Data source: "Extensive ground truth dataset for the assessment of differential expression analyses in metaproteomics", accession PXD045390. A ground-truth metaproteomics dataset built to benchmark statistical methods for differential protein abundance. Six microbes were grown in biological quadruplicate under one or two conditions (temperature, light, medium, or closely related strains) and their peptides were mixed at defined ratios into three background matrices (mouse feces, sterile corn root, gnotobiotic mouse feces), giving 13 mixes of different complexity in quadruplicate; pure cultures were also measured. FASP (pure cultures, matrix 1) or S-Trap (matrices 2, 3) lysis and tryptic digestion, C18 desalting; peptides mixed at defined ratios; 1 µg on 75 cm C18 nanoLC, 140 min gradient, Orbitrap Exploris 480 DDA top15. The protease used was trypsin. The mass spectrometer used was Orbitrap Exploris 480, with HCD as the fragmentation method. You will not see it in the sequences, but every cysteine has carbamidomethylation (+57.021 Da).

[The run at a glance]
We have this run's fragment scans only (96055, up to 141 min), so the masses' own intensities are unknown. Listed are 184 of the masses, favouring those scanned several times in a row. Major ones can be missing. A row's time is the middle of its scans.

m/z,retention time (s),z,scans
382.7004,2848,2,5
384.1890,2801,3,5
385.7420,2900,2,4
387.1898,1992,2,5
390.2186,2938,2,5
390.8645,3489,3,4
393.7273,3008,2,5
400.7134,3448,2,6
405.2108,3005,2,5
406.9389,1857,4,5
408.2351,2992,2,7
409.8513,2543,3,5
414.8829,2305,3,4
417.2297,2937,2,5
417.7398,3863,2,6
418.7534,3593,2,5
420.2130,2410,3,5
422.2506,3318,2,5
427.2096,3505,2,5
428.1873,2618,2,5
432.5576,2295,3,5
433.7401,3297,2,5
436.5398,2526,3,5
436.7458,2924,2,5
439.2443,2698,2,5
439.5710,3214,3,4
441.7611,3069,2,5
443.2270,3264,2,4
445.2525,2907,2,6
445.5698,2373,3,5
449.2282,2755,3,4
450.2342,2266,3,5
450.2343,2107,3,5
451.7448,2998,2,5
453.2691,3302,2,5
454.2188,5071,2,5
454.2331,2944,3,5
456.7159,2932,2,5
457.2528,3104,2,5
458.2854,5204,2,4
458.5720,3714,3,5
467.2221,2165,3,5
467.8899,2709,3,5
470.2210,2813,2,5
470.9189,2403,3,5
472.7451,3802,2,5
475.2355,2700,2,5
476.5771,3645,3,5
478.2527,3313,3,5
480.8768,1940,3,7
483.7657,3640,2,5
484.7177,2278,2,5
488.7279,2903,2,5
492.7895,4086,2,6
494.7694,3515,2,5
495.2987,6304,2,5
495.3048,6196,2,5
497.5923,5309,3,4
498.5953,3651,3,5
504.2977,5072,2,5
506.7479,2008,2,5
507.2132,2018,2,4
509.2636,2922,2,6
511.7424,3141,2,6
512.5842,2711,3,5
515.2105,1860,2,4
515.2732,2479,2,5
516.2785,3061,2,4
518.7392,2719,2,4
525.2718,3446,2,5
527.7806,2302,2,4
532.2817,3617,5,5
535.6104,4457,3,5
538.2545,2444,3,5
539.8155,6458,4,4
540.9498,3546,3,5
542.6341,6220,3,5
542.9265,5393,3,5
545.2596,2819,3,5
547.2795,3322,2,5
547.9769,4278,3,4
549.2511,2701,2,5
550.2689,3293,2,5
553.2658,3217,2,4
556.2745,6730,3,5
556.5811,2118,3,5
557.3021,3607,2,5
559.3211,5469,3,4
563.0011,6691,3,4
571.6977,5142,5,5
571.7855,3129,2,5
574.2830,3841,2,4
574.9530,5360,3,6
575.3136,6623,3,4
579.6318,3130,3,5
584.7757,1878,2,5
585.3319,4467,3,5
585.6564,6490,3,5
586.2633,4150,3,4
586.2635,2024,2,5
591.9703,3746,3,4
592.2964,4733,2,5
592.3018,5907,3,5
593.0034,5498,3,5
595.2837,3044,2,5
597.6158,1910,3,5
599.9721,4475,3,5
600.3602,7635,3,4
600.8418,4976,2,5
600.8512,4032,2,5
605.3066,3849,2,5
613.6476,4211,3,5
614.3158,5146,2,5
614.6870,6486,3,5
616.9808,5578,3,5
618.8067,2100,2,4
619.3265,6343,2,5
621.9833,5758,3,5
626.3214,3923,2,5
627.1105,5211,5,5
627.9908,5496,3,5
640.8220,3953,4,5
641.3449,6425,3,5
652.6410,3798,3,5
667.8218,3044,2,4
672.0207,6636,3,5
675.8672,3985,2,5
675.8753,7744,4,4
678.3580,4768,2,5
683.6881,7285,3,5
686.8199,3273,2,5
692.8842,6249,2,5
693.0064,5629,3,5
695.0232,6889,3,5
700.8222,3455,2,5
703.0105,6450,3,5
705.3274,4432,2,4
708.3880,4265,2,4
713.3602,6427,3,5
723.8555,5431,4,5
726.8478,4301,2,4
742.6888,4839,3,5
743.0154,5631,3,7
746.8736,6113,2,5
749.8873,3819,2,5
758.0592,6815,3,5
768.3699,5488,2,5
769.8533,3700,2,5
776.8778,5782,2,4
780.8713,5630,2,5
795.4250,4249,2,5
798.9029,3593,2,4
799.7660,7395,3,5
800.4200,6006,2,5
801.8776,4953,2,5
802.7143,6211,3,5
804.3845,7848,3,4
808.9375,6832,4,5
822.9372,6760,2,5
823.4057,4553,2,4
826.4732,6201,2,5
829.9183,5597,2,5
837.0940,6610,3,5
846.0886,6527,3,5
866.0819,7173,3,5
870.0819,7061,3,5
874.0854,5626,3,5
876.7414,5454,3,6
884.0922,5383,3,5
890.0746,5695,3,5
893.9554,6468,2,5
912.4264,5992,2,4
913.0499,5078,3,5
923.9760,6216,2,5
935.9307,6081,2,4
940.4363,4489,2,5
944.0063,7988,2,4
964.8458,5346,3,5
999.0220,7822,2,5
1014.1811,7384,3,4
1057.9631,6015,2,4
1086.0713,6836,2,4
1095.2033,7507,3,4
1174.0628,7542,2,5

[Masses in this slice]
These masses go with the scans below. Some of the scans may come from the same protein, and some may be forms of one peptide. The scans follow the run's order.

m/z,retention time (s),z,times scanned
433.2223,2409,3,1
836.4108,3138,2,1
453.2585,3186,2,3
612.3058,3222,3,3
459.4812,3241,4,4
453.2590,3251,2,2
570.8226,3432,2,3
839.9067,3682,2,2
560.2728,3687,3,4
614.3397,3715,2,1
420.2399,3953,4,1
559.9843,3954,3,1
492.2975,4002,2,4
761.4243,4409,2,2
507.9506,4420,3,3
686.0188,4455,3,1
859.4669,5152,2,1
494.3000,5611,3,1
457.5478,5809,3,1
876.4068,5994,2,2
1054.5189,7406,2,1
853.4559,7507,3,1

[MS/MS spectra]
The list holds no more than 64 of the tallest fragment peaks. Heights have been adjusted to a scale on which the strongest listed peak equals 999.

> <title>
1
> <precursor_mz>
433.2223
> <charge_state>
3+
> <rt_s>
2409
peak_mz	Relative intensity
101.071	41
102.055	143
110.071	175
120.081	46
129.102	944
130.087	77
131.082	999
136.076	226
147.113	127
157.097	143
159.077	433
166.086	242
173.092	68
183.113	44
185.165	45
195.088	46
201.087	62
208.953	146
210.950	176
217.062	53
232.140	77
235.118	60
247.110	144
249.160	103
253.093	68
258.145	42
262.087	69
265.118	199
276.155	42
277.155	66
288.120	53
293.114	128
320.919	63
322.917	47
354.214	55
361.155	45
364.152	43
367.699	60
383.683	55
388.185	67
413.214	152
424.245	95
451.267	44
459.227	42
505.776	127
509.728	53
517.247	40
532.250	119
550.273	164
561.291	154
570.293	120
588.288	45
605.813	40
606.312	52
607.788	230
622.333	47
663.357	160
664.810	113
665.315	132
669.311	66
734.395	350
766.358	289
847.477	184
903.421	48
Likeliest peptide: SAEYLALHHEK
Confidence in the match: very strong
Labelled peaks: 102.055 -> imm. E | 110.071 -> imm. H | 129.102 -> y1-H2O | 130.087 -> y1-NH3 | 131.082 -> a2 | 136.076 -> imm. Y | 147.113 -> y1 | 159.077 -> b2 | 173.092 -> int. AE-CO | 201.087 -> int. AE | 249.160 -> int. YL-CO | 258.145 -> y2-H2O | 265.118 -> int. EY-CO | 276.155 -> y2 | 277.155 -> int. YL | 288.120 -> b3 | 293.114 -> int. EY | 364.152 -> int. AEY | 367.699 -> y6^2+ | 413.214 -> y3 | 424.245 -> y7^2+ | 505.776 -> y8^2+ | 550.273 -> y4 | 561.291 -> y9-H2O^2+ | 570.293 -> y9^2+ | 605.813 -> y10^2+ | 606.312 -> y10^2+ iso1 | 663.357 -> y5 | 734.395 -> y6 | 847.477 -> y7
Probably mixed in: GVVM[Oxidation]NPVDHPHGGGEGR/4 at m/z 433.46, with 157.097 -> b2 | 232.140 -> y2 | 517.247 -> b5 | 532.250 -> y6 | 669.311 -> y7 | 766.358 -> y8 | 903.421 -> y9

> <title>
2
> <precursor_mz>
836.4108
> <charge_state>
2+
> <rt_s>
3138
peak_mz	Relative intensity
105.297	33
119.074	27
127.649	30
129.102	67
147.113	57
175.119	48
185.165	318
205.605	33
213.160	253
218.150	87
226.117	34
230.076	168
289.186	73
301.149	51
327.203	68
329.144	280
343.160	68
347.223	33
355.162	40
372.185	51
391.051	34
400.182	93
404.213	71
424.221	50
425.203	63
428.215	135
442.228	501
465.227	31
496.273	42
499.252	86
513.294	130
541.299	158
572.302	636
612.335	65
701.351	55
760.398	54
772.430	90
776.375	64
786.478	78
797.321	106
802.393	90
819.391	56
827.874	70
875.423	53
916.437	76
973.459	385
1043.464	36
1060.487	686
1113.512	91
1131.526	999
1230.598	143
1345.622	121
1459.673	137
Likeliest peptide: VINDVASGNTEPADAAK
Confidence in the match: very strong
Labelled peaks: 129.102 -> y1-H2O | 147.113 -> y1 | 185.165 -> a2 | 213.160 -> b2 | 218.150 -> y2 | 230.076 -> int. ND | 289.186 -> y3 | 327.203 -> b3 | 329.144 -> int. NDV | 343.160 -> int. IND | 355.162 -> int. PADA | 400.182 -> int. NDVA | 404.213 -> y4 | 424.221 -> b4-H2O | 425.203 -> b4-NH3 | 442.228 -> b4 | 541.299 -> b5 | 572.302 -> y6 | 612.335 -> b6 | 701.351 -> y7 | 802.393 -> y8 | 916.437 -> y9 | 973.459 -> y10 | 1043.464 -> y11-NH3 | 1060.487 -> y11 | 1113.512 -> y12-H2O | 1131.526 -> y12 | 1230.598 -> y13 | 1345.622 -> y14 | 1459.673 -> y15

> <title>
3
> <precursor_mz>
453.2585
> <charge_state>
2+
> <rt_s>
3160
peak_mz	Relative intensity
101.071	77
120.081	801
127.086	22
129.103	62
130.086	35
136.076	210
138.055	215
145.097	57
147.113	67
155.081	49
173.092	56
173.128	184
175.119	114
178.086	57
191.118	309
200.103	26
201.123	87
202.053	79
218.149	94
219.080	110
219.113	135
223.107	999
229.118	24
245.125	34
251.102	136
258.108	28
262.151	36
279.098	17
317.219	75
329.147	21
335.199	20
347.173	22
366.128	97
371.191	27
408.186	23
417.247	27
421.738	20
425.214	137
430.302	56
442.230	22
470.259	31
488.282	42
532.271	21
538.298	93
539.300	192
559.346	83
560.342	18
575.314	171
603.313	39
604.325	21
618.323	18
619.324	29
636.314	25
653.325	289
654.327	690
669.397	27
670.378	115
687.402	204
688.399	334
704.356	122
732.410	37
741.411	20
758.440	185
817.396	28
Likeliest peptide: FAQEIVAK
Confidence in the match: very strong
Labelled peaks: 101.071 -> imm. Q | 120.081 -> imm. F | 129.103 -> y1-H2O | 130.086 -> y1-NH3 | 147.113 -> y1 | 191.118 -> a2 | 201.123 -> y2-NH3 | 218.149 -> y2 | 219.113 -> b2 | 317.219 -> y3 | 329.147 -> int. AQE | 335.199 -> y6-H2O^2+ | 347.173 -> b3 | 371.191 -> int. QEI | 430.302 -> y4 | 442.230 -> int. AQEI | 470.259 -> int. QEIV | 559.346 -> y5 | 669.397 -> y6-H2O | 670.378 -> y6-NH3 | 687.402 -> y6 | 741.411 -> y7-NH3 | 758.440 -> y7
Probably mixed in: AM[Oxidation]LSALER/2 at m/z 453.74, with 175.119 -> y1 | 219.080 -> b2 | 417.247 -> y3 | 488.282 -> y4 | 575.314 -> y5 | 603.313 -> b6 | 688.399 -> y6

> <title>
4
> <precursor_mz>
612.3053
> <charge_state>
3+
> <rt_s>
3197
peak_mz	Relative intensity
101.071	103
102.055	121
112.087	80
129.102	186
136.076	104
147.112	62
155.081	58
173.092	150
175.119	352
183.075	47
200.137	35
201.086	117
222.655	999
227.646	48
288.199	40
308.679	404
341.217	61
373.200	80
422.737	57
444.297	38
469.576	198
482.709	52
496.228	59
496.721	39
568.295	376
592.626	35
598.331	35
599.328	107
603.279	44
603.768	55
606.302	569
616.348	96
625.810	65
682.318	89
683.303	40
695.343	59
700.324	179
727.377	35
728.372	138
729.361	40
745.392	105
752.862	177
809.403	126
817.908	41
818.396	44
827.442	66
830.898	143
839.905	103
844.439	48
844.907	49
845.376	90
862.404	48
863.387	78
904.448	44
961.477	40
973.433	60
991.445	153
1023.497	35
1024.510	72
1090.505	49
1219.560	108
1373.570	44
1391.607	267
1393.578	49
Likeliest peptide: EAIDRDYQVEGDLRR
Confidence in the match: very strong
Labelled peaks: 101.071 -> imm. Q | 102.055 -> a1 | 112.087 -> imm. R-NH3 | 136.076 -> imm. Y | 173.092 -> a2 | 175.119 -> y1 | 183.075 -> b2-H2O | 201.086 -> b2 | 222.655 -> y3^2+ | 308.679 -> y5^2+ | 373.200 -> y6^2+ | 422.737 -> y7^2+ | 496.228 -> b8^2+ | 568.295 -> y9^2+ | 599.328 -> y5-NH3 | 606.302 -> p-H2O^3+ | 616.348 -> y5 | 625.810 -> y10^2+ | 682.318 -> b6-H2O | 683.303 -> b6-NH3 | 695.343 -> y11-NH3^2+ | 700.324 -> b6 | 727.377 -> y6-H2O | 728.372 -> y6-NH3 | 745.392 -> y6 | 809.403 -> y13-NH3^2+ | 817.908 -> y13^2+ | 827.442 -> y7-NH3 | 830.898 -> b14^2+ | 845.376 -> b7-H2O | 863.387 -> b7 | 973.433 -> b8-H2O | 991.445 -> b8 | 1090.505 -> b9 | 1219.560 -> b10 | 1391.607 -> b12

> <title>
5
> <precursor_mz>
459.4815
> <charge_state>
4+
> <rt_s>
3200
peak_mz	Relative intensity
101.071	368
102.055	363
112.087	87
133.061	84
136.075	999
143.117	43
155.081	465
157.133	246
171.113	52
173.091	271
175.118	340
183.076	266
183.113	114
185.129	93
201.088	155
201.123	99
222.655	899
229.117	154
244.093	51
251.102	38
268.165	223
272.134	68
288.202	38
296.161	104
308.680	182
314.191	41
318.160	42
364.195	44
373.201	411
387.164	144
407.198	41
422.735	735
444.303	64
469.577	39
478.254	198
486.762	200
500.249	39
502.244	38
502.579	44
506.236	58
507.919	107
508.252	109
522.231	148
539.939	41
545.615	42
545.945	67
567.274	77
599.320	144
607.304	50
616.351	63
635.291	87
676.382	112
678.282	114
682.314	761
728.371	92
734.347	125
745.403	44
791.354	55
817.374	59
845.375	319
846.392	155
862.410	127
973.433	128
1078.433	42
The same neutral mass as scan 4, in a different charge state and at about the same time. Recurring here: that scan's b2, y1, y3^2+, y5, y5^2+, y6, y6^2+ and y7^2+.
Likeliest peptide: EAIDRDYQVEGDLRR
Confidence in the match: very strong
Labelled peaks: 101.071 -> imm. Q | 102.055 -> a1 | 112.087 -> imm. R-NH3 | 136.075 -> imm. Y | 157.133 -> int. AI-CO | 173.091 -> a2 | 175.118 -> y1 | 183.076 -> b2-H2O | 185.129 -> int. AI | 201.088 -> b2 | 201.123 -> int. ID-CO | 222.655 -> y3^2+ | 229.117 -> int. ID | 272.134 -> int. DR | 296.161 -> b3-H2O | 308.680 -> y5^2+ | 314.191 -> y2-NH3 | 364.195 -> y6-H2O^2+ | 373.201 -> y6^2+ | 387.164 -> int. DRD | 422.735 -> y7^2+ | 444.303 -> y3 | 469.577 -> y11^3+ | 478.254 -> y8-NH3^2+ | 486.762 -> y8^2+ | 500.249 -> int. IDRD | 507.919 -> y12^3+ | 508.252 -> y12^3+ iso1 | 545.615 -> y13^3+ | 545.945 -> y13^3+ iso1 | 599.320 -> y5-NH3 | 616.351 -> y5 | 682.314 -> b6-H2O | 728.371 -> y6-NH3 | 745.403 -> y6 | 845.375 -> b7-H2O | 973.433 -> b8-H2O

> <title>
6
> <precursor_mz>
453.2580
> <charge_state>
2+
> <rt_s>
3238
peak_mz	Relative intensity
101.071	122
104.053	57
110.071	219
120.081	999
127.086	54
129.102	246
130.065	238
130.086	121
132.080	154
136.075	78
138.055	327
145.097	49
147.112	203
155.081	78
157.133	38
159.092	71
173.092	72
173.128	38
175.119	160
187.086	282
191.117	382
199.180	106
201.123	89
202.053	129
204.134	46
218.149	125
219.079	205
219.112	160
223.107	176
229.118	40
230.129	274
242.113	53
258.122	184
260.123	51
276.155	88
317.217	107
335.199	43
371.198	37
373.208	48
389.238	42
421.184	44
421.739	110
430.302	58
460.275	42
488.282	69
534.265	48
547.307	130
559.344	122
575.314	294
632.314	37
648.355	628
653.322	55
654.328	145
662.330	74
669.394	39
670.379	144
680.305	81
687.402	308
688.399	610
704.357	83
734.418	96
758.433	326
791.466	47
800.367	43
Same precursor as scan 3. The peaks in common include scan 3's b2, y1, y2, y3, y4, y5, y6 and y7.
Likeliest peptide: FAQEIVAK
Confidence in the match: very strong
Labelled peaks: 101.071 -> imm. Q | 120.081 -> imm. F | 129.102 -> y1-H2O | 130.086 -> y1-NH3 | 147.112 -> y1 | 191.117 -> a2 | 201.123 -> y2-NH3 | 218.149 -> y2 | 219.112 -> b2 | 317.217 -> y3 | 335.199 -> y6-H2O^2+ | 430.302 -> y4 | 559.344 -> y5 | 669.394 -> y6-H2O | 670.379 -> y6-NH3 | 687.402 -> y6 | 758.433 -> y7

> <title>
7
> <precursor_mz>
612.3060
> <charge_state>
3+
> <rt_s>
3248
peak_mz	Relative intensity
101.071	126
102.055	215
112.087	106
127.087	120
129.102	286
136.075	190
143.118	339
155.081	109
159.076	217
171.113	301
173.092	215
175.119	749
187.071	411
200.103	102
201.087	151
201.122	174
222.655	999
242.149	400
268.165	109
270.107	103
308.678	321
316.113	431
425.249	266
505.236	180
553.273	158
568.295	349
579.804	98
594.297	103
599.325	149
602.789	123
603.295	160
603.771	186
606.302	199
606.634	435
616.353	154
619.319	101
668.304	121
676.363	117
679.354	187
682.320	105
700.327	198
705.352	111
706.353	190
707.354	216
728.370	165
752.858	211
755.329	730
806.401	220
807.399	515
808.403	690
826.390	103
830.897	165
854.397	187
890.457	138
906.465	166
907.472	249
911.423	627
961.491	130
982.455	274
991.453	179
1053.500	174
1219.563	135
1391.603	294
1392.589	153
Same neutral mass as scan 5, in a different charge state. The peaks in common include scan 5's b2, y1, y3^2+, y5 and y5^2+.
Likeliest peptide: EAIDRDYQVEGDLRR
Confidence in the match: very strong
Labelled peaks: 101.071 -> imm. Q | 102.055 -> a1 | 112.087 -> imm. R-NH3 | 136.075 -> imm. Y | 173.092 -> a2 | 175.119 -> y1 | 201.087 -> b2 | 222.655 -> y3^2+ | 308.678 -> y5^2+ | 568.295 -> y9^2+ | 599.325 -> y5-NH3 | 606.302 -> p-H2O^3+ | 606.634 -> p-NH3^3+ | 616.353 -> y5 | 682.320 -> b6-H2O | 700.327 -> b6 | 728.370 -> y6-NH3 | 752.858 -> b13^2+ | 830.897 -> b14^2+ | 991.453 -> b8 | 1219.563 -> b10 | 1391.603 -> b12
Probably mixed in: DAEVTSLSGGER/2 at m/z 610.79, with 187.071 -> b2 | 316.113 -> b3 | 505.236 -> y5 | 705.352 -> y7 | 806.401 -> y8

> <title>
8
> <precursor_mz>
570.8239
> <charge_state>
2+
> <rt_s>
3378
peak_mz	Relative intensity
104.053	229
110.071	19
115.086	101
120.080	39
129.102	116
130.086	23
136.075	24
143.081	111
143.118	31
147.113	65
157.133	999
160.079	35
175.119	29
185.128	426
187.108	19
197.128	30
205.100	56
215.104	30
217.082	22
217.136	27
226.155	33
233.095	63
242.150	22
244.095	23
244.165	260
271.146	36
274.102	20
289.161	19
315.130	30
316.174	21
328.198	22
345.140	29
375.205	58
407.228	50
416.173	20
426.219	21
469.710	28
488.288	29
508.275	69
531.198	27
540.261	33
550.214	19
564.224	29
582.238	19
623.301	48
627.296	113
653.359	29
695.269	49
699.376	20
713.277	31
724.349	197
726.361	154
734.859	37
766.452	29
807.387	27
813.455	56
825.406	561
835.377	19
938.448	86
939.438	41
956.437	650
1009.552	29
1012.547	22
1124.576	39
Likeliest peptide: KAQPLDIPMK
Confidence in the match: strong
Other possibilities: KAQPLDIMPK (very weak)
Two adjacent residues could be the other way round.
Labelled peaks under the best match: 104.053 -> imm. M | 129.102 -> y1-H2O | 130.086 -> y1-NH3 | 147.113 -> y1 | 328.198 -> b3 | 375.205 -> y3 | 407.228 -> y7^2+ | 488.288 -> y4 | 653.359 -> b6 | 699.376 -> y6-NH3 | 813.455 -> y7 | 1012.547 -> y9
Probably mixed in: AAVDTGADAIVVSNHGGR/3 at m/z 570.62, with 143.081 -> b2 | 175.119 -> y1 | 242.150 -> b3 | 289.161 -> y3 | 426.219 -> y4 | 540.261 -> y5 | 627.296 -> y6 | 726.361 -> y7 | 1009.552 -> y10 | 1124.576 -> y11

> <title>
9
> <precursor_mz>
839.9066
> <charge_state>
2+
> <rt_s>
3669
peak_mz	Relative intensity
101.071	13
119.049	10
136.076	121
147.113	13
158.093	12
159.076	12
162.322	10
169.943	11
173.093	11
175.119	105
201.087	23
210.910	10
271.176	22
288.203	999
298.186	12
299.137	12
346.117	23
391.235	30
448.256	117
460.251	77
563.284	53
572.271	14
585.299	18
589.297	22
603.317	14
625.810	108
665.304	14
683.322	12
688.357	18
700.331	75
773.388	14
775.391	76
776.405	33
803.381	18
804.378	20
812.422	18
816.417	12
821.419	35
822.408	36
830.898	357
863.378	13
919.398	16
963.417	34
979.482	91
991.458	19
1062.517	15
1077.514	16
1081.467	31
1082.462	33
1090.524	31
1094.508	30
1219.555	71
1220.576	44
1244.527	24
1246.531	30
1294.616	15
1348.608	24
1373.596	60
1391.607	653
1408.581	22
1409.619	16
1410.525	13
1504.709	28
Against scan 4, this peptide measures about 156.10 Da lighter. Shared peaks include scan 4's b2, b6, b7, b8, b9, b10, b12 and y1. Shifted by that mass: that scan's y5 to 460.251 (y4 here), y6 to 589.297 (y5 here).
Likeliest peptide: EAIDRDYQVEGDLR
Confidence in the match: very strong
Labelled peaks: 101.071 -> imm. Q | 136.076 -> imm. Y | 158.093 -> y1-NH3 | 173.093 -> a2 | 175.119 -> y1 | 201.087 -> b2 | 271.176 -> y2-NH3 | 288.203 -> y2 | 460.251 -> y4 | 572.271 -> y5-NH3 | 585.299 -> b5 | 589.297 -> y5 | 625.810 -> y10^2+ | 683.322 -> y11^2+ | 688.357 -> y6 | 700.331 -> b6 | 775.391 -> y13^2+ | 816.417 -> y7 | 830.898 -> p-H2O^2+ | 863.378 -> b7 | 979.482 -> y8 | 991.458 -> b8 | 1062.517 -> a9 | 1090.524 -> b9 | 1094.508 -> y9 | 1219.555 -> b10 | 1348.608 -> y11-NH3 | 1373.596 -> b12-H2O | 1391.607 -> b12

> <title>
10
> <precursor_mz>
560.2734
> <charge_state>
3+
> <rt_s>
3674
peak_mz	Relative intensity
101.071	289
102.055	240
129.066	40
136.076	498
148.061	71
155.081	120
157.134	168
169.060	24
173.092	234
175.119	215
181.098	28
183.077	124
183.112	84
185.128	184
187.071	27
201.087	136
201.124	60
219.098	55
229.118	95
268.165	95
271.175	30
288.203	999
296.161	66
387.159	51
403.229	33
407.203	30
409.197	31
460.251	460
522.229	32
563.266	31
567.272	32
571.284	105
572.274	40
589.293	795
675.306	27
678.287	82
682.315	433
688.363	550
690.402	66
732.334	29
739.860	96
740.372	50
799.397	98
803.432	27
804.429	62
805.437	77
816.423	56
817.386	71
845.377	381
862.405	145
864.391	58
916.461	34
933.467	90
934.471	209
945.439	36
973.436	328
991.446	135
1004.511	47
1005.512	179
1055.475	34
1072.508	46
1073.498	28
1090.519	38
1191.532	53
The same neutral mass as scan 9, in a different charge state and at about the same time. The peaks in common include that scan's b8, b9, y1, y2, y4, y5, y6 and y7.
Likeliest peptide: EAIDRDYQVEGDLR
Confidence in the match: very strong
Labelled peaks: 101.071 -> imm. Q | 102.055 -> a1 | 136.076 -> imm. Y | 157.134 -> int. AI-CO | 169.060 -> int. EG-H2O | 173.092 -> a2 | 175.119 -> y1 | 183.077 -> b2-H2O | 185.128 -> int. AI | 187.071 -> int. EG | 201.087 -> b2 | 201.124 -> int. ID-CO | 229.118 -> int. ID | 271.175 -> y2-NH3 | 288.203 -> y2 | 296.161 -> b3-H2O | 387.159 -> int. DRD | 403.229 -> y3 | 460.251 -> y4 | 571.284 -> y5-H2O | 589.293 -> y5 | 682.315 -> b6-H2O | 688.363 -> y6 | 739.860 -> y12^2+ | 799.397 -> y7-NH3 | 816.423 -> y7 | 845.377 -> b7-H2O | 973.436 -> b8-H2O | 991.446 -> b8 | 1072.508 -> b9-H2O | 1073.498 -> b9-NH3 | 1090.519 -> b9

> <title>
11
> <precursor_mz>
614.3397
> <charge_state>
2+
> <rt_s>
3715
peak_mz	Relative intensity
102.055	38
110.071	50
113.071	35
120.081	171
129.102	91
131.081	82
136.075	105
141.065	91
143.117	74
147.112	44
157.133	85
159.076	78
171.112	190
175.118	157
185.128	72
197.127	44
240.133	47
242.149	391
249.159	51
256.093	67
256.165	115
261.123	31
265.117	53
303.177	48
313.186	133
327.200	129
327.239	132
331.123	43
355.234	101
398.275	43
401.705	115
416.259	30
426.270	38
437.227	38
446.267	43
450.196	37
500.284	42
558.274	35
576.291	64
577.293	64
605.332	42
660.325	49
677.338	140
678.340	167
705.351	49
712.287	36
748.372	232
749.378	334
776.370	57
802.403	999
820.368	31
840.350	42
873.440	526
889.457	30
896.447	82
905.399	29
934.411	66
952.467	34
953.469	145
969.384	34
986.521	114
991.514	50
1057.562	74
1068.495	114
Likeliest peptide: VAAIAPSGDSLAR
Confidence in the match: very strong
Labelled peaks: 143.117 -> a2 | 157.133 -> int. AI-CO | 171.112 -> b2 | 175.118 -> y1 | 185.128 -> int. AI | 242.149 -> b3 | 256.165 -> int. AAI | 327.200 -> int. AAIA | 327.239 -> a4 | 355.234 -> b4 | 398.275 -> a5 | 401.705 -> y8^2+ | 426.270 -> b5 | 437.227 -> y9^2+ | 446.267 -> y4 | 605.332 -> p-H2O^2+ | 705.351 -> y7 | 802.403 -> y8 | 873.440 -> y9 | 986.521 -> y10 | 1057.562 -> y11
Probably mixed in: GTDGFATCLQR/2 at m/z 613.29, with 159.076 -> b2 | 303.177 -> y2 | 331.123 -> b4 | 416.259 -> y3 | 576.291 -> y4 | 677.338 -> y5 | 748.372 -> y6 | 952.467 -> y8

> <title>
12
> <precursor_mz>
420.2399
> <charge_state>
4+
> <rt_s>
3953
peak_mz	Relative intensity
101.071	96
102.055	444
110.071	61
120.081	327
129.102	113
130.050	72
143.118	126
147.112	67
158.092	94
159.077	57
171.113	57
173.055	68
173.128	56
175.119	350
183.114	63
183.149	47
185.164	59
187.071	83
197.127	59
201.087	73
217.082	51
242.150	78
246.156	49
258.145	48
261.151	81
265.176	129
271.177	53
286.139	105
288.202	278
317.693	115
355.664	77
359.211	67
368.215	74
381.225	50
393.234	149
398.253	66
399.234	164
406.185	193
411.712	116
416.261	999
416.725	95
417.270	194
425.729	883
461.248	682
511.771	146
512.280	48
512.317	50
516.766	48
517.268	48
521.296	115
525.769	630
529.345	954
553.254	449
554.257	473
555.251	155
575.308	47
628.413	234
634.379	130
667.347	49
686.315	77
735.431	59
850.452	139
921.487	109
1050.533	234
Likeliest peptide: RVHQLTDAEVLQIR
Confidence in the match: very strong
Labelled peaks: 101.071 -> imm. Q | 102.055 -> imm. E | 110.071 -> imm. H | 120.081 -> b2-NH3^2+ | 158.092 -> y1-NH3 | 159.077 -> int. DA-CO | 175.119 -> y1 | 187.071 -> int. DA | 201.087 -> int. AE | 217.082 -> int. TD | 242.150 -> int. QL | 261.151 -> b4^2+ | 265.176 -> y4^2+ | 271.177 -> y2-NH3 | 288.202 -> y2 | 317.693 -> b5^2+ | 359.211 -> b6-H2O^2+ | 368.215 -> b6^2+ | 393.234 -> b3 | 398.253 -> y3-H2O | 399.234 -> y3-NH3 | 416.261 -> y3 | 416.725 -> b7-H2O^2+ | 425.729 -> b7^2+ | 461.248 -> b8^2+ | 512.317 -> y4-NH3 | 516.766 -> b9-H2O^2+ | 517.268 -> b9-H2O^2+ iso1 | 521.296 -> b4 | 525.769 -> b9^2+ | 529.345 -> y4 | 575.308 -> b10^2+ | 628.413 -> y5 | 634.379 -> b5 | 735.431 -> b6 | 850.452 -> b7 | 921.487 -> b8 | 1050.533 -> b9

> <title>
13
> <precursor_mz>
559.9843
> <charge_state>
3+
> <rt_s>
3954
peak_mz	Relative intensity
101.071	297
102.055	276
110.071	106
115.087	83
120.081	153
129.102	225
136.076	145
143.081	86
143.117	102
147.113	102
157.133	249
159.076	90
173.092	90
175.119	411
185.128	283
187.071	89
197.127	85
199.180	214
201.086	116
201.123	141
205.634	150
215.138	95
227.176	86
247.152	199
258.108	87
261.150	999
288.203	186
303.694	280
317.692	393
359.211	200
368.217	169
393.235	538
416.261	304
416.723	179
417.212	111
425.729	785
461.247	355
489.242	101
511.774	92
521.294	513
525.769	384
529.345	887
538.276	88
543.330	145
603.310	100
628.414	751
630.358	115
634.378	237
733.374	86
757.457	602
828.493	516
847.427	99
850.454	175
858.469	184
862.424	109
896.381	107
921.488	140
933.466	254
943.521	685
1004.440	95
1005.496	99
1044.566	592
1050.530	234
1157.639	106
The same neutral mass as scan 12, in a different charge state and at about the same time. Shared peaks include that scan's b8^2+, b9, b9^2+, y1, y2, y3, y4 and y5.
Likeliest peptide: RVHQLTDAEVLQIR
Confidence in the match: very strong
Labelled peaks: 101.071 -> imm. Q | 102.055 -> imm. E | 110.071 -> imm. H | 120.081 -> b2-NH3^2+ | 159.076 -> int. DA-CO | 173.092 -> int. AE-CO | 175.119 -> y1 | 187.071 -> int. DA | 197.127 -> int. LT-H2O | 201.086 -> int. AE | 215.138 -> int. LT | 261.150 -> b4^2+ | 288.203 -> y2 | 317.692 -> b5^2+ | 359.211 -> b6-H2O^2+ | 368.217 -> b6^2+ | 393.235 -> b3 | 416.261 -> y3 | 416.723 -> b7-H2O^2+ | 417.212 -> b7-NH3^2+ | 425.729 -> b7^2+ | 461.247 -> b8^2+ | 521.294 -> b4 | 525.769 -> b9^2+ | 529.345 -> y4 | 628.414 -> y5 | 634.378 -> b5 | 757.457 -> y6 | 828.493 -> y7 | 850.454 -> b7 | 921.488 -> b8 | 943.521 -> y8 | 1044.566 -> y9 | 1050.530 -> b9

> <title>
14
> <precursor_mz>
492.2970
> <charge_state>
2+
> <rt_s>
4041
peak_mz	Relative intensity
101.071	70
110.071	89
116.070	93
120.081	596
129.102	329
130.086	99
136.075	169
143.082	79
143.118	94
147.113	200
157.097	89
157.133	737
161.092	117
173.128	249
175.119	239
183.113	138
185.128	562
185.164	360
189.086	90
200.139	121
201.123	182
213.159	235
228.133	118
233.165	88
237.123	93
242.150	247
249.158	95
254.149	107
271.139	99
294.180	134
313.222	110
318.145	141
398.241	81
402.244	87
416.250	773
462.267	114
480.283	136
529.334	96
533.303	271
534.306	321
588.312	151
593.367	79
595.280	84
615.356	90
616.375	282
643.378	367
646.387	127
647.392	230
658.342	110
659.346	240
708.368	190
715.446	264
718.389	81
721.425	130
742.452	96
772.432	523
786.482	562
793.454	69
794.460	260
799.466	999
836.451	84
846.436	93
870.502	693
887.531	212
Likeliest peptide: IAGVNIPTAK
Confidence in the match: very strong
Labelled peaks: 129.102 -> y1-H2O | 130.086 -> y1-NH3 | 147.113 -> y1 | 157.133 -> a2 | 185.128 -> b2 | 200.139 -> y2-H2O | 201.123 -> y2-NH3 | 228.133 -> int. AGV | 242.150 -> b3 | 271.139 -> int. GVN | 398.241 -> y4-H2O | 416.250 -> y4 | 529.334 -> y5 | 643.378 -> y6 | 647.392 -> b7-H2O | 799.466 -> y8 | 870.502 -> y9
Probably mixed in: STFLASVTR/2 at m/z 491.27, with 175.119 -> y1 | 189.086 -> b2 | 462.267 -> y4 | 533.303 -> y5 | 646.387 -> y6 | 793.454 -> y7

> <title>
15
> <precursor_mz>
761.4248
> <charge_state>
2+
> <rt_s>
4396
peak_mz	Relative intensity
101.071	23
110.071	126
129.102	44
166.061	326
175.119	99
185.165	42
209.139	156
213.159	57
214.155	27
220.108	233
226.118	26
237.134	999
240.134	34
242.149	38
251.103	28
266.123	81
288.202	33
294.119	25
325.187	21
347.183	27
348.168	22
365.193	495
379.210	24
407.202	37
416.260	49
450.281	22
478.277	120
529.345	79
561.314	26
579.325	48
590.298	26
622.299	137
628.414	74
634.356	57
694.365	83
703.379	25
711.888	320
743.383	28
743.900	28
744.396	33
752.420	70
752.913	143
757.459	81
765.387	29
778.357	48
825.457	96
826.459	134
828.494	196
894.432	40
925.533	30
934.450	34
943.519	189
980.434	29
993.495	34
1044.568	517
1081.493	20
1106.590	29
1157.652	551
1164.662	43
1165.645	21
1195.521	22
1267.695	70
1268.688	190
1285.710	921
Compared with scan 12, the neutral mass is about 156.10 Da lighter. Recurring here: scan 12's y1, y2, y3, y4 and y5. Shifted by that mass: scan 12's b3 to 237.134 (b2 here), b4 to 365.193 (b3 here), b5 to 478.277 (b4 here), b6 to 579.325 (b5 here), b8 to 765.387 (b7 here).
Likeliest peptide: VHQLTDAEVLQIR
Confidence in the match: very strong
Labelled peaks: 101.071 -> imm. Q | 110.071 -> imm. H | 175.119 -> y1 | 185.165 -> int. VL-CO | 209.139 -> a2 | 213.159 -> int. VL | 214.155 -> int. QL-CO | 237.134 -> b2 | 242.149 -> int. QL | 266.123 -> int. HQ | 288.202 -> y2 | 347.183 -> b3-H2O | 348.168 -> b3-NH3 | 365.193 -> b3 | 379.210 -> int. HQL | 416.260 -> y3 | 450.281 -> a4 | 478.277 -> b4 | 529.345 -> y4 | 561.314 -> b5-H2O | 579.325 -> b5 | 628.414 -> y5 | 634.356 -> y11-H2O^2+ | 703.379 -> y12-NH3^2+ | 711.888 -> y12^2+ | 752.420 -> p-H2O^2+ | 752.913 -> p-NH3^2+ | 757.459 -> y6 | 765.387 -> b7 | 828.494 -> y7 | 894.432 -> b8 | 943.519 -> y8 | 993.495 -> b9 | 1044.568 -> y9 | 1106.590 -> b10 | 1157.652 -> y10 | 1267.695 -> y11-H2O | 1268.688 -> y11-NH3 | 1285.710 -> y11

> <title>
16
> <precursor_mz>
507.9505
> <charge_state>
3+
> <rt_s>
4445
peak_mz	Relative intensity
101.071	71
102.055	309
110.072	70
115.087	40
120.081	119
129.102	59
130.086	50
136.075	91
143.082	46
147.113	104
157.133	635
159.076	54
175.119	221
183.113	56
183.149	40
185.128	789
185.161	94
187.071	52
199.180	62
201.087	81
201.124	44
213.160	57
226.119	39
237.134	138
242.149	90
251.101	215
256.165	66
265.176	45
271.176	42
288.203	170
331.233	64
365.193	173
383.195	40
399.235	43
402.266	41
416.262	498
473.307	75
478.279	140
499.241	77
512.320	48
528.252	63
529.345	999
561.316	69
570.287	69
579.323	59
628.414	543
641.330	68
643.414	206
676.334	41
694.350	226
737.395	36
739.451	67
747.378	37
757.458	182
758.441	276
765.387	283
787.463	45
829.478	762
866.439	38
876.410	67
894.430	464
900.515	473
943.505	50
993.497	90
The same neutral mass as scan 15, in a different charge state. Recurring here: that scan's b8, b9, y1, y2, y3, y4, y5 and y6.
Likeliest peptide: VHQLTDAEVLQIR
Confidence in the match: very strong
Labelled peaks: 101.071 -> imm. Q | 102.055 -> imm. E | 110.072 -> imm. H | 159.076 -> int. DA-CO | 175.119 -> y1 | 187.071 -> int. DA | 201.087 -> int. AE | 213.160 -> int. VL | 237.134 -> b2 | 242.149 -> int. QL | 265.176 -> y4^2+ | 271.176 -> y2-NH3 | 288.203 -> y2 | 365.193 -> b3 | 383.195 -> b7^2+ | 399.235 -> y3-NH3 | 416.262 -> y3 | 478.279 -> b4 | 512.320 -> y4-NH3 | 529.345 -> y4 | 561.316 -> b5-H2O | 579.323 -> b5 | 628.414 -> y5 | 676.334 -> b6-H2O | 694.350 -> b6 | 737.395 -> a7 | 739.451 -> y6-H2O | 747.378 -> b7-H2O | 757.458 -> y6 | 765.387 -> b7 | 866.439 -> a8 | 894.430 -> b8 | 993.497 -> b9
Probably mixed in: IAADGLAAAIK/2 at m/z 507.30, with 147.113 -> y1 | 185.128 -> b2 | 256.165 -> b3 | 331.233 -> y3 | 473.307 -> y5 | 643.414 -> y7 | 758.441 -> y8 | 829.478 -> y9 | 900.515 -> y10

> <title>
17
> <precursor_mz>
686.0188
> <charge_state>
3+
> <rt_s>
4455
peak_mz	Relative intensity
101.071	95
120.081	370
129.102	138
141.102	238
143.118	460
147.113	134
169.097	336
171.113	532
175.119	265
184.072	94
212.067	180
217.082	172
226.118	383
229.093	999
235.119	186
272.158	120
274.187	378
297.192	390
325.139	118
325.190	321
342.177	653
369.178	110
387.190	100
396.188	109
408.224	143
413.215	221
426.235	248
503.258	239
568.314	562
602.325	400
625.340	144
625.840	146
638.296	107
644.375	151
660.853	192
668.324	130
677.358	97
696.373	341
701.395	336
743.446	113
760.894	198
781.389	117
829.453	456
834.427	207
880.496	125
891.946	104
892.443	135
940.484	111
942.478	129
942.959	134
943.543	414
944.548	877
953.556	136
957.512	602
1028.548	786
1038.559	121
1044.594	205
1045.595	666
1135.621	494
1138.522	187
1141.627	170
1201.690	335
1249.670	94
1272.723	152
Likeliest peptide: VATDFEAANPGTHVEIVQR isolated at M+2
Confidence in the match: very strong
Labelled peaks: 101.071 -> imm. Q | 120.081 -> imm. F | 143.118 -> a2 | 171.113 -> b2 | 175.119 -> y1 | 272.158 -> b3 | 369.178 -> b4-H2O | 387.190 -> b4 | 568.314 -> y10^2+ | 625.340 -> y11^2+ | 625.840 -> y11^2+ iso1 | 644.375 -> y5 | 660.853 -> y12^2+ | 696.373 -> y13^2+ | 743.446 -> y6 | 760.894 -> y14^2+ | 834.427 -> y15^2+ | 880.496 -> y7 | 891.946 -> y16^2+ | 892.443 -> y16^2+ iso1 | 942.478 -> y17^2+ | 1038.559 -> y9 | 1135.621 -> y10 | 1249.670 -> y11

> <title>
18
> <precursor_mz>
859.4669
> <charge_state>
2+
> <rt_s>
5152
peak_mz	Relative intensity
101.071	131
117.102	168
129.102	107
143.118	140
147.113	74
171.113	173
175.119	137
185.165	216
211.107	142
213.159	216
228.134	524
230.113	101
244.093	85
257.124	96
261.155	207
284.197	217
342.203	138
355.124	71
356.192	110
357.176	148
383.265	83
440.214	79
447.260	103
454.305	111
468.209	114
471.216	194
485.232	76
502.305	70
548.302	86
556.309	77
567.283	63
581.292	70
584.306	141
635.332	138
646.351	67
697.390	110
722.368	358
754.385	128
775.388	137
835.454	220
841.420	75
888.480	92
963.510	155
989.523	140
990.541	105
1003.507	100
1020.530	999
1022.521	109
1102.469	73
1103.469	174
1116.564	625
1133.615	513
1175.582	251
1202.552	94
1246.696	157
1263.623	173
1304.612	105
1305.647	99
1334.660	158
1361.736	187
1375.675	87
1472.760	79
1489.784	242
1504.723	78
Likeliest peptide: VQQDLLGQLSSTSVNK isolated at M+1
Confidence in the match: very strong
Labelled peaks: 101.071 -> imm. Q | 129.102 -> y1-H2O | 143.118 -> int. LG-CO | 147.113 -> y1 | 171.113 -> int. LG | 211.107 -> b2-NH3 | 228.134 -> b2 | 244.093 -> int. QD | 257.124 -> int. QQ | 261.155 -> y2 | 284.197 -> int. LLG | 342.203 -> int. DLL | 356.192 -> b3 | 357.176 -> int. QDL | 447.260 -> y4 | 471.216 -> b4 | 485.232 -> int. QQDL | 548.302 -> y5 | 556.309 -> a5 | 567.283 -> b5-NH3 | 584.306 -> b5 | 635.332 -> y6 | 697.390 -> b6 | 722.368 -> y7 | 835.454 -> y8 | 963.510 -> y9 | 1003.507 -> y10-NH3 | 1020.530 -> y10 | 1133.615 -> y11 | 1246.696 -> y12 | 1361.736 -> y13 | 1472.760 -> y14-NH3 | 1489.784 -> y14

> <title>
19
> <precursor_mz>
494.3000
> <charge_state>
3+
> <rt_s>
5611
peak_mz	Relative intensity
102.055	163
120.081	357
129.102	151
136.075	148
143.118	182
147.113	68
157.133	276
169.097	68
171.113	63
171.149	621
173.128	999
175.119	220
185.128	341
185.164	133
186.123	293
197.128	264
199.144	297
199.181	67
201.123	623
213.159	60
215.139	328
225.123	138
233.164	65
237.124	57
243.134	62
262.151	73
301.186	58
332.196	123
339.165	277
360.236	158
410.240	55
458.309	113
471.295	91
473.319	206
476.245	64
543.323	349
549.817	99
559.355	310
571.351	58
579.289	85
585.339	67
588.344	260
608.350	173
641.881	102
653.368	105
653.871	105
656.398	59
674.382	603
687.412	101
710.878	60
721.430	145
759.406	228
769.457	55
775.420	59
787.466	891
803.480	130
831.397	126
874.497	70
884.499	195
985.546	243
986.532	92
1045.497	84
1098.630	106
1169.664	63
Likeliest peptide: VVIALTYIHGIGPK
Confidence in the match: very strong
Labelled peaks: 129.102 -> y1-H2O | 136.075 -> imm. Y | 147.113 -> y1 | 171.149 -> a2 | 199.144 -> b2 | 301.186 -> y3 | 471.295 -> y5 | 549.817 -> y10^2+ | 585.339 -> y11^2+ | 608.350 -> y6 | 641.881 -> y12^2+ | 721.430 -> y7 | 884.499 -> y8 | 985.546 -> y9 | 1098.630 -> y10 | 1169.664 -> y11
Probably mixed in: ELNVPDIRDYAVDIGKR/4 at m/z 494.02, with 175.119 -> y1 | 243.134 -> b2 | 360.236 -> y3 | 473.319 -> y4 | 588.344 -> y5 | 687.412 -> y6

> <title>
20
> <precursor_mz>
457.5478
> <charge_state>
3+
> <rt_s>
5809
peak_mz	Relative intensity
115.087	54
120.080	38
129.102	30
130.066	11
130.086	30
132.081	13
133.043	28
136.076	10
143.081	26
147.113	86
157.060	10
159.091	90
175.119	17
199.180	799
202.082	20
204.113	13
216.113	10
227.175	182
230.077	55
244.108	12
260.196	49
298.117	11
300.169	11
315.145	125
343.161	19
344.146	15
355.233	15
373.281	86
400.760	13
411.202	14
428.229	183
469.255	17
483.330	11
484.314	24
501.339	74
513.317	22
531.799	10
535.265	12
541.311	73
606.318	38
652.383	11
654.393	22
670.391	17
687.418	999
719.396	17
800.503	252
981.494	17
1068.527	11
Likeliest peptide: AACSDFLHFFR
Confidence in the match: strong
Labelled peaks: 115.087 -> a2 | 120.080 -> imm. F | 133.043 -> imm. C(cam) | 143.081 -> b2 | 175.119 -> y1 | 469.255 -> y3 | 606.318 -> y4 | 719.396 -> y5 | 981.494 -> y7 | 1068.527 -> y8

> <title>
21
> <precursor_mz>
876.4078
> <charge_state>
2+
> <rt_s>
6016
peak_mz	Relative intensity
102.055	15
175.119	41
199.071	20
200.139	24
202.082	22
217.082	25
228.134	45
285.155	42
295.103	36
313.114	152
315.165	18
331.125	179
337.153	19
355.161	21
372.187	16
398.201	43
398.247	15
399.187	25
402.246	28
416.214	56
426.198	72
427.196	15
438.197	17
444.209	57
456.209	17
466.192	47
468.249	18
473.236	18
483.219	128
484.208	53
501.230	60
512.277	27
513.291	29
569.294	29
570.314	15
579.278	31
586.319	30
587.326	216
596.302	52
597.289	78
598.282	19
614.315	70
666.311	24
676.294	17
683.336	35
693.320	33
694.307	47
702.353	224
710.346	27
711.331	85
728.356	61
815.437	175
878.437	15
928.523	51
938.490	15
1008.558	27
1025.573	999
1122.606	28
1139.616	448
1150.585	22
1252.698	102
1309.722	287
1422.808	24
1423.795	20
Likeliest peptide: not identified
A peptide near this m/z would explain some peaks: ESNLGLNPIIDGQNLR/2 at m/z 876.96, with 175.119 -> y1 | 217.082 -> b2 | 331.125 -> b3 | 402.246 -> y3 | 444.209 -> b4 | 501.230 -> b5 | 587.326 -> y5 | 614.315 -> b6 | 702.353 -> y6 | 728.356 -> b7 | 815.437 -> y7 | 928.523 -> y8 | 938.490 -> b9 | 1025.573 -> y9 | 1139.616 -> y10 | 1252.698 -> y11 | 1309.722 -> y12 | 1422.808 -> y13

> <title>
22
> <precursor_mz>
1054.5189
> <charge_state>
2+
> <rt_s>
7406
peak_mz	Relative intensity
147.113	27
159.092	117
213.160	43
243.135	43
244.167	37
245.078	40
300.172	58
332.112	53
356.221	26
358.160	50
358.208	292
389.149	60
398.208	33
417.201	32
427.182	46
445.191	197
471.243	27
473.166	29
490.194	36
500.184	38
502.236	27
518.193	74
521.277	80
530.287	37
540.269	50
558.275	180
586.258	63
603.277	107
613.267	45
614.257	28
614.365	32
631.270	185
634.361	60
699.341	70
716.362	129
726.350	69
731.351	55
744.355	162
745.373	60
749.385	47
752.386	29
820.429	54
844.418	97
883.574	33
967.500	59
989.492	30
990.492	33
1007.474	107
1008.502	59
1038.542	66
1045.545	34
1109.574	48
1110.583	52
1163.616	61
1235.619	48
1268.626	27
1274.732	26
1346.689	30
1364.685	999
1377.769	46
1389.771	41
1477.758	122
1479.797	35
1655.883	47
Likeliest peptide: WSDELLPSAAAFADLYPGGK
Confidence in the match: very strong
Labelled peaks: 147.113 -> y1 | 159.092 -> imm. W | 243.135 -> int. EL | 245.078 -> int. DE | 332.112 -> int. SDE | 356.221 -> int. ELL | 358.208 -> y4 | 389.149 -> b3 | 398.208 -> int. PSAAA | 490.194 -> a4 | 500.184 -> b4-H2O | 518.193 -> b4 | 521.277 -> y5 | 613.267 -> b5-H2O | 631.270 -> b5 | 634.361 -> y6 | 716.362 -> a6 | 726.350 -> b6-H2O | 744.355 -> b6 | 749.385 -> y7 | 820.429 -> y8 | 967.500 -> y9 | 1038.542 -> y10 | 1109.574 -> y11 | 1110.583 -> y11 iso1 | 1346.689 -> y14-H2O | 1364.685 -> y14 | 1477.758 -> y15

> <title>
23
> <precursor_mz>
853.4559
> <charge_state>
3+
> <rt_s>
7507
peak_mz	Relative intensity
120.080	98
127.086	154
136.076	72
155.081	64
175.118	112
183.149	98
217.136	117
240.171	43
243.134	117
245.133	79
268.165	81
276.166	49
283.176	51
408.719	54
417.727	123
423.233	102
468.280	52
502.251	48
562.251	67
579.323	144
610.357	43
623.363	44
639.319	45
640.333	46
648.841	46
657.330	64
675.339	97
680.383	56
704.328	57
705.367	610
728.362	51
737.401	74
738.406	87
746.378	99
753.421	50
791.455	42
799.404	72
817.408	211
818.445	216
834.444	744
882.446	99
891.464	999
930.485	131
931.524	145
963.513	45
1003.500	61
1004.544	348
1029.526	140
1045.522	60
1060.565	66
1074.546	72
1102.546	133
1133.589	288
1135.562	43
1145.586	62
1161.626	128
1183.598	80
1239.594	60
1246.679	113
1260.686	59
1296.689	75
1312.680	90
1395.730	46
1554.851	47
Likeliest peptide: IMTSEIAALDGPIIELGPGTGVFTR
Confidence in the match: very strong
Labelled peaks: 120.080 -> imm. F | 127.086 -> int. GP-CO | 155.081 -> int. GP | 175.118 -> y1 | 217.136 -> a2 | 243.134 -> int. EI | 245.133 -> b2 | 268.165 -> int. GPI | 276.166 -> y2 | 408.719 -> y8-H2O^2+ | 417.727 -> y8^2+ | 423.233 -> y3 | 562.251 -> b5 | 579.323 -> y5 | 657.330 -> b6-H2O | 675.339 -> b6 | 680.383 -> y6 | 728.362 -> b7-H2O | 737.401 -> y7 | 746.378 -> b7 | 799.404 -> b8-H2O | 817.408 -> b8 | 834.444 -> y8 | 891.464 -> y9 | 930.485 -> b9 | 1004.544 -> y10 | 1045.522 -> b10 | 1074.546 -> a11 | 1102.546 -> b11 | 1133.589 -> y11 | 1246.679 -> y12 | 1312.680 -> b13

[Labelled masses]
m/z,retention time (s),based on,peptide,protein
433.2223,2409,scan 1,SAEYLALHHEK,Cell division protein ZapE (Q1MAV9)
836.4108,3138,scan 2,VINDVASGNTEPADAAK,Substrate-binding component of ABC transporter (Q1M478)
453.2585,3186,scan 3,FAQEIVAK,rpsM
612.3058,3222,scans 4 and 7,EAIDRDYQVEGDLRR,rpsM
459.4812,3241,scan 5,EAIDRDYQVEGDLRR,rpsM
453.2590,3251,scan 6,FAQEIVAK,rpsM
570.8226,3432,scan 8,KAQPLDIPMK,Cell division protein ZapE (Q1MAV9)
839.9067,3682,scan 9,EAIDRDYQVEGDLR,rpsM
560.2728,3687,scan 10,EAIDRDYQVEGDLR,rpsM
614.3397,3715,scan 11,VAAIAPSGDSLAR,Phospholipid N-methyltransferase (Q1MM38)
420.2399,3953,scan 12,RVHQLTDAEVLQIR,rpsM
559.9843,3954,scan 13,RVHQLTDAEVLQIR,rpsM
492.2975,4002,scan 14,IAGVNIPTAK,rpsM
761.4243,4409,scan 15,VHQLTDAEVLQIR,rpsM
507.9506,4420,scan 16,VHQLTDAEVLQIR,rpsM
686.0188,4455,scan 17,VATDFEAANPGTHVEIVQR isolated at M+2,Substrate-binding component of ABC transporter (Q1M478)
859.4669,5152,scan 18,VQQDLLGQLSSTSVNK isolated at M+1,Substrate-binding component of ABC transporter (Q1M478)
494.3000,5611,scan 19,VVIALTYIHGIGPK,rpsM
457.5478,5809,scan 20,AACSDFLHFFR,Phospholipid N-methyltransferase (Q1MM38)
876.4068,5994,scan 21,unassigned,-
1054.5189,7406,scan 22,WSDELLPSAAAFADLYPGGK,Substrate-binding component of ABC transporter (Q1M478)
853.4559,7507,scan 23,IMTSEIAALDGPIIELGPGTGVFTR,Phospholipid N-methyltransferase (Q1MM38)

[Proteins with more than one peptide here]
- Scans 1 and 8: 2 peptides of Cell division protein ZapE (RL4440, Q1MAV9, Rhizobium johnstonii). These scans cover residues 255-264 and 373-383 of its 387 residues.
- Scans 2, 17, 18 and 22: 4 peptides of Substrate-binding component of ABC transporter (pRL120385, Q1M478, Rhizobium johnstonii). These scans cover residues 50-68, 120-139, 333-348 and 391-407 of its 417 residues.
- Scans 3, 4, 5, 6, 7, 9, 10, 12, 13, 14, 15, 16 and 19: 7 peptides of Small ribosomal subunit protein uS13 (rpsM, Q1MIB9, Rhizobium johnstonii). These scans cover residues 4-13, 15-36 and 44-72 of its 122 residues.
- Scans 11, 20 and 23: 3 peptides of Phospholipid N-methyltransferase (RL0471, Q1MM38, Rhizobium johnstonii). These scans cover residues 5-15 and 24-61 of its 223 residues.